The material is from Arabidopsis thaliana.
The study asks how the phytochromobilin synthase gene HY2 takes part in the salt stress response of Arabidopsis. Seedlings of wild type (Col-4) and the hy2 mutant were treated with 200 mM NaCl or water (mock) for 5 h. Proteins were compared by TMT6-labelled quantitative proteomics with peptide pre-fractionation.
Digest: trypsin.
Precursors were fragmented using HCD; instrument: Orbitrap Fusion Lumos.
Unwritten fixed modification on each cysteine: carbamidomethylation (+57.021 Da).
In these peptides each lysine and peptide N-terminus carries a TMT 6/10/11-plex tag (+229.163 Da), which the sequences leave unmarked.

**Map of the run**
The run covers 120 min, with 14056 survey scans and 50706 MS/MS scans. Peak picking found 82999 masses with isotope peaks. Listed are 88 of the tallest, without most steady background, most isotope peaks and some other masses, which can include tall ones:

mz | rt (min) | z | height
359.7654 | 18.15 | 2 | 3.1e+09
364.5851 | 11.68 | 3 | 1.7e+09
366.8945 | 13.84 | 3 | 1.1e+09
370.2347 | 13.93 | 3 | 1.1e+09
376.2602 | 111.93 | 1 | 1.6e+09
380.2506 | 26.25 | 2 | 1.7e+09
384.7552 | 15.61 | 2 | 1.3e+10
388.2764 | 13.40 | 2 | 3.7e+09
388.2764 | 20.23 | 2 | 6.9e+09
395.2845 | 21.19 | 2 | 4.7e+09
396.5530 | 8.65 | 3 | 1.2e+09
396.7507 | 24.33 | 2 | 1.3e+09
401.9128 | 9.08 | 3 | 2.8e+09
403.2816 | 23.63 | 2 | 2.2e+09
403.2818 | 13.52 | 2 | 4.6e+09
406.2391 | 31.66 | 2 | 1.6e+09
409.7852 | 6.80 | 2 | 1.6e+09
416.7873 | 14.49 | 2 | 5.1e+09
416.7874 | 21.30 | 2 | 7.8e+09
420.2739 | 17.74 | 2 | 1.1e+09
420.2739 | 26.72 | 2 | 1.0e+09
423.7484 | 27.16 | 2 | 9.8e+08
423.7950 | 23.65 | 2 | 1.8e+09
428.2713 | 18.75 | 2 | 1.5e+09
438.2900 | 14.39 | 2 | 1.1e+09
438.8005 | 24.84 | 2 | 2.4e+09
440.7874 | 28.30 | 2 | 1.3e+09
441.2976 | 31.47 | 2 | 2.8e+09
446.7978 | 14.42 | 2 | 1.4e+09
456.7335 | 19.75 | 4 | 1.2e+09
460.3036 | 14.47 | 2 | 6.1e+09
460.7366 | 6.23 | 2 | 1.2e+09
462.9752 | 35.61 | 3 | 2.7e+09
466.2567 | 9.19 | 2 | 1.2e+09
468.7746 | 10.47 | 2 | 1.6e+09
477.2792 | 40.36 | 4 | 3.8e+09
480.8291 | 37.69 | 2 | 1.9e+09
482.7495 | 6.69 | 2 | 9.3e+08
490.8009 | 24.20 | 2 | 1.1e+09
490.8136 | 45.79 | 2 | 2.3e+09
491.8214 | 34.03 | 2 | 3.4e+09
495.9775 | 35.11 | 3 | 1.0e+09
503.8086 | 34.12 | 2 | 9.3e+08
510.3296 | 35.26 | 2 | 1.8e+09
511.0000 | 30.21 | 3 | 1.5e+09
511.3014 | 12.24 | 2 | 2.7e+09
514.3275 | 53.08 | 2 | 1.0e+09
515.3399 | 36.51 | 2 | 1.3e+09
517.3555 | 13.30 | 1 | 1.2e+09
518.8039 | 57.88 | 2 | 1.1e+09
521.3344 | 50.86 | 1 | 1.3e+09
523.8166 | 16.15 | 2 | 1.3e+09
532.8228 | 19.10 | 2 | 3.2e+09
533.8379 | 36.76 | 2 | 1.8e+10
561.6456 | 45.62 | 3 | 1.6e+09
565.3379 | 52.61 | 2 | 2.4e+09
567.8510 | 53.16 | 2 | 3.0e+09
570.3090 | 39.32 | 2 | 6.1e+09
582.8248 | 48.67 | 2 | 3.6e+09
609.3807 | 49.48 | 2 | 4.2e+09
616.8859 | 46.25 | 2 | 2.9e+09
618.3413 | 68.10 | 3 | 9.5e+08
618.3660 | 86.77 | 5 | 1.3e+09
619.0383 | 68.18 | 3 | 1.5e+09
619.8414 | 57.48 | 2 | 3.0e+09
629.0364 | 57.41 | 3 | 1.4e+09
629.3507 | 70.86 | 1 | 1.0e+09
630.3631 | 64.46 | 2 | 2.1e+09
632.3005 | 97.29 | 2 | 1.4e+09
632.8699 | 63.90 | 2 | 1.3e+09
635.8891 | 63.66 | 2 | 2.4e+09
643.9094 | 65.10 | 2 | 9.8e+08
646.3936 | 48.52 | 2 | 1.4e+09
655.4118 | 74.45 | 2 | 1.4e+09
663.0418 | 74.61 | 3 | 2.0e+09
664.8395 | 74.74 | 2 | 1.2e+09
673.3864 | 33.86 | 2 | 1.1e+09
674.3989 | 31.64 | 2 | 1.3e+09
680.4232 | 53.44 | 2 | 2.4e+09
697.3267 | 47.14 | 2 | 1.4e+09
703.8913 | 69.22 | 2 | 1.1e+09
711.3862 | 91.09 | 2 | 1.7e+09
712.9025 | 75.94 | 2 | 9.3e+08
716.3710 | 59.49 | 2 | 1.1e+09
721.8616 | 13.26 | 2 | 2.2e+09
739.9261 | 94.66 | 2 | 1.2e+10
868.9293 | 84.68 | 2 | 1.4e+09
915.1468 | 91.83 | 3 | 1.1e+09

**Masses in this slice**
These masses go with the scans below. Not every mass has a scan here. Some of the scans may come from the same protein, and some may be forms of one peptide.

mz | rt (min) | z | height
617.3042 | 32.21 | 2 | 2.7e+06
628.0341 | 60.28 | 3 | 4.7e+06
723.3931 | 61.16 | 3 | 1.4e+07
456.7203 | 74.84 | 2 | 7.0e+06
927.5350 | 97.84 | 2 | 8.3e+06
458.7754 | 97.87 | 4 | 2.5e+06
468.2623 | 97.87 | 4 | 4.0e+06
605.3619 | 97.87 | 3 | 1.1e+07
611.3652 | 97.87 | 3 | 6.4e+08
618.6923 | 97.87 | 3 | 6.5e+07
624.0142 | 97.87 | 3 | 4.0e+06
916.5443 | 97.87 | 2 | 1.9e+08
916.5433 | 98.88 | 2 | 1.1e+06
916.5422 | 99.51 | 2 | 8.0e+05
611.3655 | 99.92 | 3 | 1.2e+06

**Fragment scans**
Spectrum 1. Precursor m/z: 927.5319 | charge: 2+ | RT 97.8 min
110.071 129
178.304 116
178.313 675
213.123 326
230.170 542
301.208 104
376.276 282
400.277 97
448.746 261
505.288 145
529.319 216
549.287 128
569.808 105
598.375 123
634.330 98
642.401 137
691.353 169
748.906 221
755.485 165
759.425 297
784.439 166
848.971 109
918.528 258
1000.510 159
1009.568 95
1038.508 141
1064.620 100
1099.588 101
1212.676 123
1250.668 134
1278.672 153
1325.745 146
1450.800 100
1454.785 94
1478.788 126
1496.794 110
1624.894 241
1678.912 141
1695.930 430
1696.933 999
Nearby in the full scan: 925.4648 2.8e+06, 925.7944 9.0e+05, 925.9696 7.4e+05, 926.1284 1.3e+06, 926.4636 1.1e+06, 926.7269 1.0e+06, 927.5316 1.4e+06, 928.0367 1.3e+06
Matched peaks: 376.28 is y1 +K; 1000.51 is y7; 1099.59 is y8 +V; 1325.75 is y10 +LL; 1454.79 is y11 +E; 784.44 is y12++ +L; 400.28 is b2 +GL; 529.32 is b3 +E; 642.40 is b4 +L; 755.49 is b5 +L; 1278.67 is b10; 1478.79 is b12 +SI; 1450.80 is a12; 918.53 is p-H2O++; 230.17 is intact tag
Peptide matches:
* GLELLVSEGESIK and a sodium ion in place of a proton (+21.982 Da), position not fixed by the fragments: high, 90%
Source protein: Cytochrome f (petA, P56771)

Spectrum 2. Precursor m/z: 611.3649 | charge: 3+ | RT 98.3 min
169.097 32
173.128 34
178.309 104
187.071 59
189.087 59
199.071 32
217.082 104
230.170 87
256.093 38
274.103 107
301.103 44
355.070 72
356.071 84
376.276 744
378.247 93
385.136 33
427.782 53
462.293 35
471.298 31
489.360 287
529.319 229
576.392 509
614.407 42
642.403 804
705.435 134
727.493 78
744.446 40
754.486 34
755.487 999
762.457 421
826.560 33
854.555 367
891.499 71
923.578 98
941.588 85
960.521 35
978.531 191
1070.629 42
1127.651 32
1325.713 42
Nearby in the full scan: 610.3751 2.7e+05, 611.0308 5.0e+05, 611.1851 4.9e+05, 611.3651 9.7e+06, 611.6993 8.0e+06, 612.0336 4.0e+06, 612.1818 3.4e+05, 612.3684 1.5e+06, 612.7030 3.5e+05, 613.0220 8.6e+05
Compared with scan 1, this peptide measures about 21.98 Da lighter. The peaks in common include scan 1's b3, b4, b5 and y1. Moved by the same mass: scan 1's y7 to 978.53.
Matched peaks: 376.28 is y1 +K; 489.36 is y2 +I; 576.39 is y3 +S; 705.44 is y4 +E; 762.46 is y5 +G; 891.50 is y6 +E; 978.53 is y7 +S; 529.32 is b3 +GLE; 642.40 is b4 +L; 755.49 is b5 +L; 854.56 is b6 +V; 941.59 is b7 +S; 1070.63 is b8 +E; 1127.65 is b9 +G; 744.45 is y5-H2O; 960.52 is y7-H2O; 923.58 is b7-H2O; 1325.71 is b11-H2O; 614.41 is a4; 727.49 is a5; 826.56 is a6; 187.07 is internal EG; 189.09 is internal SE-CO; 199.07 is internal SE-H2O; 217.08 is internal SE; 256.09 is internal SEG-H2O; 274.10 is internal SEG; 230.17 is intact tag
Peptide matches:
* GLELLVSEGESIK: very high, 99%
Source protein: Cytochrome f (petA, P56771)

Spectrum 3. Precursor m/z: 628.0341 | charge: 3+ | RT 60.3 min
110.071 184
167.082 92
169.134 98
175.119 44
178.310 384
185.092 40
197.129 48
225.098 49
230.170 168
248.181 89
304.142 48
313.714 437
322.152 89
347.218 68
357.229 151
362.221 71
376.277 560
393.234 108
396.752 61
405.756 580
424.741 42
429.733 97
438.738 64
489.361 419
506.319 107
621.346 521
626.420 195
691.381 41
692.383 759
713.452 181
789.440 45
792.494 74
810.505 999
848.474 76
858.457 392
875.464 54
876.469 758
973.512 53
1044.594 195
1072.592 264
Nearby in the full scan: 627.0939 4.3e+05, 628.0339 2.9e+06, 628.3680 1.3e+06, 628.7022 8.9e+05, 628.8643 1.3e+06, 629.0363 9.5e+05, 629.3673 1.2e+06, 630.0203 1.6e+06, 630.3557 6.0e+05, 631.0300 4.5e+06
Matched peaks: 376.28 is y1 +K; 489.36 is y2 +I; 626.42 is y3 +H; 313.71 is y3++; 713.45 is y4 +S; 357.23 is y4++; 810.51 is y5 +P; 405.76 is y5++; 393.23 is b1 +Y; 506.32 is b2 +I; 621.35 is b3 +D; 692.38 is b4 +A; 789.44 is b5 +P; 876.47 is b6 +S; 973.51 is b7 +P; 1072.59 is b8 +V; 792.49 is y5-H2O; 396.75 is y5-H2O++; 858.46 is b6-H2O; 848.47 is a6; 1044.59 is a8; 167.08 is internal PS-H2O; 169.13 is internal PV-CO; 185.09 is internal PS; 197.13 is internal PV; 225.10 is internal SH; 304.14 is internal PSH-H2O; 322.15 is internal PSH; 110.07 is imm H; 230.17 is intact tag
Peptide matches:
* YIDAPSPVPSHIK: very high, 99%
Source protein: Vacuole membrane protein KMS1 (KMS1, Q5XF36)

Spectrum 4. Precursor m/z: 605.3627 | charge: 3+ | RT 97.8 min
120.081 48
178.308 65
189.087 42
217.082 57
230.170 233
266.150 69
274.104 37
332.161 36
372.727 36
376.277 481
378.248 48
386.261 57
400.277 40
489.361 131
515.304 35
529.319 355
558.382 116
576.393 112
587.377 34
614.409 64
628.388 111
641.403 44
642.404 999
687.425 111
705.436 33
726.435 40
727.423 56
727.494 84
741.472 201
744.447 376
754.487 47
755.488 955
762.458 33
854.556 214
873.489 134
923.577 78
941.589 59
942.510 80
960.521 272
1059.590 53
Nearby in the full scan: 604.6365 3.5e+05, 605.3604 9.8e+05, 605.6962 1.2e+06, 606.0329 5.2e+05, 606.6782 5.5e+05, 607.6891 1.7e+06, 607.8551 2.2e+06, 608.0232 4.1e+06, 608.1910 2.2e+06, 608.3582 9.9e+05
Matched peaks: no ion series assigned
Peptide matches: no reliable match

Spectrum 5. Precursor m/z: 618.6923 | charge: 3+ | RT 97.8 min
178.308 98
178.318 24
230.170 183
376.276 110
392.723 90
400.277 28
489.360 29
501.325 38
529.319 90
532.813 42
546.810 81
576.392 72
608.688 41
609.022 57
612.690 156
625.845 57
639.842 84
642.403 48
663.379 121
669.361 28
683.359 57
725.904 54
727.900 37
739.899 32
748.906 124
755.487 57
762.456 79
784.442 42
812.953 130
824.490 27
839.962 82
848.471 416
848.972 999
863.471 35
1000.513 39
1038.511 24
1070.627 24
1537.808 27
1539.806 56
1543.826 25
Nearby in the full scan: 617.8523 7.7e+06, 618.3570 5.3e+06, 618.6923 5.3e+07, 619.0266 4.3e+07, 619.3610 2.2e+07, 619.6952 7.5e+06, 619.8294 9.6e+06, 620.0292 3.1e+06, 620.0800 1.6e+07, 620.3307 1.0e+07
The same neutral mass as scan 1, in a different charge state and at about the same time. Shared peaks include that scan's b2, b3, b4, b5, y1, y7 and y12++.
Matched peaks: 376.28 is y1 +K; 489.36 is y2 +I; 576.39 is y3 +S; 762.46 is y5 +GE; 1000.51 is y7 +SE(na); 663.38 is y10++ +LLV; 727.90 is y11++ +E; 784.44 is y12++ +L; 400.28 is b2 +GL; 529.32 is b3 +E; 642.40 is b4 +L; 755.49 is b5 +L; 501.33 is a3; 612.69 is p-H2O+++; 230.17 is intact tag
Peptide matches:
* GLELLVSEGESIK with a sodium ion in place of a proton (+21.982 Da); the site is not settled: high, 90%
Source protein: Cytochrome f (petA, P56771)

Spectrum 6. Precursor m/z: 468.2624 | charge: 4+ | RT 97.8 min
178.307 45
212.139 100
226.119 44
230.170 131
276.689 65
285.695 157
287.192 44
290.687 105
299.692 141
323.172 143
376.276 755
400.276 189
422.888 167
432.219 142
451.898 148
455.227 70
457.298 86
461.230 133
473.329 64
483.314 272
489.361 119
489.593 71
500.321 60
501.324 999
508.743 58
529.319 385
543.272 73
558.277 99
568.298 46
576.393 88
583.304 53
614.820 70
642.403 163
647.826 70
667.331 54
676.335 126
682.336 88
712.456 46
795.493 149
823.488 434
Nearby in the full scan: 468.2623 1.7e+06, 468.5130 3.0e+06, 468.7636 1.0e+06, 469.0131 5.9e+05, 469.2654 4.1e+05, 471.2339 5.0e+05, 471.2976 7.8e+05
Relative to scan 2, this peptide measures about 37.95 Da heavier. The peaks in common include that scan's b3, b4, y1, y2 and y3.
Matched peaks: 376.28 is y1 +K; 489.36 is y2 +I; 576.39 is y3 +S; 508.74 is y7++; 558.28 is y8++ +V; 614.82 is y9++ +L; 287.19 is b1 +G; 400.28 is b2 +L; 529.32 is b3 +E; 642.40 is b4 +L; 501.32 is a3; 230.17 is intact tag
Peptide matches:
* GLELLVSEGESIK and a calcium ion in place of two protons (+37.947 Da), position not fixed by the fragments: high, 90%
Source protein: Cytochrome f (petA, P56771)

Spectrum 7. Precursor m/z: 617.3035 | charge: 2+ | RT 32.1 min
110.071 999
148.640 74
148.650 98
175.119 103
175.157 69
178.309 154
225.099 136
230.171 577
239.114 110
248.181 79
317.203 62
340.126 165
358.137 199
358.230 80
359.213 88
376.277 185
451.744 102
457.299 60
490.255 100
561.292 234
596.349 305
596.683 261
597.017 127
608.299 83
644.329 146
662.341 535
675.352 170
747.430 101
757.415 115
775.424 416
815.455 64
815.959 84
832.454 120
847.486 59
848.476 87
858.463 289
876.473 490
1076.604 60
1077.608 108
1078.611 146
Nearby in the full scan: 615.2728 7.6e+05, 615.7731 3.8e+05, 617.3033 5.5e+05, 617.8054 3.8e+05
Matched peaks: 358.14 is y3 +HSD; 359.21 is b1 +E; 490.26 is b2 +M; 561.29 is b3 +A; 662.34 is b4 +T; 775.42 is b5 +L; 876.47 is b6 +T; 340.13 is y3-H2O; 644.33 is b4-H2O; 757.42 is b5-H2O; 858.46 is b6-H2O; 747.43 is a5; 848.48 is a6; 608.30 is p-H2O++; 225.10 is internal HS; 239.11 is internal TH; 110.07 is imm H; 230.17 is intact tag
Peptide matches:
* EMATLTHSD: very high, 99%
Source protein: Vacuole membrane protein KMS1 (KMS1, Q5XF36)

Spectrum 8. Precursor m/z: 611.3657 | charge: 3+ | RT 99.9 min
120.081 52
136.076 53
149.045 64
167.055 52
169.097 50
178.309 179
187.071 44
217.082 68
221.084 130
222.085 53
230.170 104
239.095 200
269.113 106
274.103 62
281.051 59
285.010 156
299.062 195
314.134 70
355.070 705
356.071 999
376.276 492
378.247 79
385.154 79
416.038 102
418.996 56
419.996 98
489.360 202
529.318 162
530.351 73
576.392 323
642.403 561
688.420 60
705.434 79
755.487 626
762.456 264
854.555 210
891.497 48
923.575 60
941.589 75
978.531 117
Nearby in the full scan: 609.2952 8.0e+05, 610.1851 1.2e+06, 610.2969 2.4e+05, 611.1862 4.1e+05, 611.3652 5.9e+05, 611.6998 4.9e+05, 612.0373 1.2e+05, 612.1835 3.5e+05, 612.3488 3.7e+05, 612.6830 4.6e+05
Same precursor as scan 2, but 2 min later. Shared peaks include scan 2's b7, y1, y2, y3, y4, y5, y6 and y7.
Matched peaks: 376.28 is y1 +K; 489.36 is y2 +I; 576.39 is y3 +S; 705.43 is y4 +E; 762.46 is y5 +G; 891.50 is y6 +E; 978.53 is y7 +S; 529.32 is b3 +GLE; 642.40 is b4 +L; 755.49 is b5 +L; 854.56 is b6 +V; 941.59 is b7 +S; 923.58 is b7-H2O; 187.07 is internal EG; 217.08 is internal SE; 274.10 is internal SEG; 230.17 is intact tag
Peptide matches:
* GLELLVSEGESIK: very high, 99%
Source protein: Cytochrome f (petA, P56771)

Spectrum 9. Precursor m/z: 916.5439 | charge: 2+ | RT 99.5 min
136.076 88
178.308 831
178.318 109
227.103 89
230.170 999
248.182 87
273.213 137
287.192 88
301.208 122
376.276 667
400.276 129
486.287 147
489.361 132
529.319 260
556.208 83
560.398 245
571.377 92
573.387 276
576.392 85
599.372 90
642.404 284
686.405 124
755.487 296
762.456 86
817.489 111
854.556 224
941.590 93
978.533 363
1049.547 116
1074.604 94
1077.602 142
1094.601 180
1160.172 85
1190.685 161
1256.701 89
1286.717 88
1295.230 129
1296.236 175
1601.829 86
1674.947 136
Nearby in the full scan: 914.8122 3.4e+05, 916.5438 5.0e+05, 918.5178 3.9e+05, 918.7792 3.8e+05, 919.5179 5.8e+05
The same neutral mass as scan 2, in a different charge state. The peaks in common include scan 2's b5, b6, b7, y1, y2, y3, y5 and y7.
Matched peaks: 376.28 is y1 +K; 489.36 is y2 +I; 576.39 is y3 +S; 762.46 is y5 +GE; 978.53 is y7 +SE; 1077.60 is y8 +V; 1190.69 is y9 +L; 287.19 is b1 +G; 400.28 is b2 +L; 529.32 is b3 +E; 642.40 is b4 +L; 755.49 is b5 +L; 854.56 is b6 +V; 941.59 is b7 +S; 1256.70 is b10 +EGE; 230.17 is intact tag
Peptide matches:
* GLELLVSEGESIK: very high, 99%
Source protein: Cytochrome f (petA, P56771)

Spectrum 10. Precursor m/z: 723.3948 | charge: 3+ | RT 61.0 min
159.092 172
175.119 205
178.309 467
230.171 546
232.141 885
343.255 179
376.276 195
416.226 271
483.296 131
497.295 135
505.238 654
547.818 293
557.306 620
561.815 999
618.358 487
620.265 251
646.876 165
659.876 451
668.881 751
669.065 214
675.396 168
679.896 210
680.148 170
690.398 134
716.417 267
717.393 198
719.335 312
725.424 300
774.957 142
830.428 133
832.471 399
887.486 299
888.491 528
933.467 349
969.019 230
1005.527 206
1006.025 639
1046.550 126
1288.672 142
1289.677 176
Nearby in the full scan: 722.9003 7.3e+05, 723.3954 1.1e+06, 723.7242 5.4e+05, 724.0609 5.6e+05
Matched peaks: 175.12 is y1 +R; 232.14 is y2 +G; 505.24 is y5 +ASN(deam); 620.27 is y6 +D; 719.34 is y7 +V; 933.47 is y9 +TI; 1046.55 is y10 +I; 497.30 is b5++; 561.82 is b6++ +E; 618.36 is b7++ +I; 668.88 is b8++ +T; 725.42 is b9++ +I; 774.96 is b10++ +V; 832.47 is b11++ +D; 969.02 is b14++ +ASN(deam); 659.88 is b8-H2O++; 716.42 is b9-H2O++; 717.39 is p-H2O+++; 230.17 is intact tag
Peptide matches:
* EKGGYEITIVDASN(deam)GR: very high, 98%
Source protein: Cytochrome f (petA, P56771)

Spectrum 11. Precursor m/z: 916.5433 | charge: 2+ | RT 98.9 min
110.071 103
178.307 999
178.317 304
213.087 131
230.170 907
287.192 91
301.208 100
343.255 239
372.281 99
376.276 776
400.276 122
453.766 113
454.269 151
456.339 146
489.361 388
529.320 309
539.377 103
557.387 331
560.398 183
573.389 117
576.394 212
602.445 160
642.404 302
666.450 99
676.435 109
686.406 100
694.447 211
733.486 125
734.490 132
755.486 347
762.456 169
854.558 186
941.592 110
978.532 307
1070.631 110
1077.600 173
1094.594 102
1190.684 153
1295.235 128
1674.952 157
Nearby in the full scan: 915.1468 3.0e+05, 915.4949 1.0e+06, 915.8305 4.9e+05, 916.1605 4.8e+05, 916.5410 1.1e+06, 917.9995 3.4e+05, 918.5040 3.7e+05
The same neutral mass as scan 2, at another charge. Shared peaks include scan 2's b6, b7, b8, y1, y2, y3, y5 and y7.
Matched peaks: 376.28 is y1 +K; 489.36 is y2 +I; 576.39 is y3 +S; 762.46 is y5 +GE; 978.53 is y7 +SE; 1077.60 is y8 +V; 1190.68 is y9 +L; 287.19 is b1 +G; 400.28 is b2 +L; 529.32 is b3 +E; 642.40 is b4 +L; 755.49 is b5 +L; 854.56 is b6 +V; 941.59 is b7 +S; 1070.63 is b8 +E; 372.28 is a2; 230.17 is intact tag
Peptide matches:
* GLELLVSEGESIK: very high, 99%
Source protein: Cytochrome f (petA, P56771)

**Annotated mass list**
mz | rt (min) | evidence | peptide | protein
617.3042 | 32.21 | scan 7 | EMATLTHSD | KMS1
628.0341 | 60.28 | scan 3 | YIDAPSPVPSHIK | KMS1
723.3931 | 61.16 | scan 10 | EKGGYEITIVDASN(deam)GR | petA
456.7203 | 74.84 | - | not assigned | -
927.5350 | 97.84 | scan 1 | GLELLVSEGESIK with a sodium ion in place of a proton (+21.982 Da) (unlocalised) | petA
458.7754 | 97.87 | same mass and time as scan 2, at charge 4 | GLELLVSEGESIK | petA
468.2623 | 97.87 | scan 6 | GLELLVSEGESIK and a calcium ion in place of two protons (+37.947 Da), position not fixed by the fragments | petA
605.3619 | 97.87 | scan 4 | not assigned | -
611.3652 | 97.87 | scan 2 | GLELLVSEGESIK | petA
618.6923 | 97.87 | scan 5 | GLELLVSEGESIK, carrying a sodium ion in place of a proton (+21.982 Da) at an undetermined site | petA
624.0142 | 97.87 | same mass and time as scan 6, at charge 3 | GLELLVSEGESIK, carrying a calcium ion in place of two protons (+37.947 Da) at an undetermined site | petA
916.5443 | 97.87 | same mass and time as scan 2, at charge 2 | GLELLVSEGESIK | petA
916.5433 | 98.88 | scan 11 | GLELLVSEGESIK | petA
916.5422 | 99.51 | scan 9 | GLELLVSEGESIK | petA
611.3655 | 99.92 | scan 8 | GLELLVSEGESIK | petA

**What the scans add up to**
- Scans 1, 2, 5, 6, 8, 9, 10 and 11: 2 peptides of Cytochrome f (petA, P56771). These scans cover residues 221-236 and 245-257 of its 320 residues.
- Scans 3 and 7: 2 peptides of Vacuole membrane protein KMS1 (KMS1, Q5XF36). These scans cover residues 353-365 and 408-416 of its 416 residues.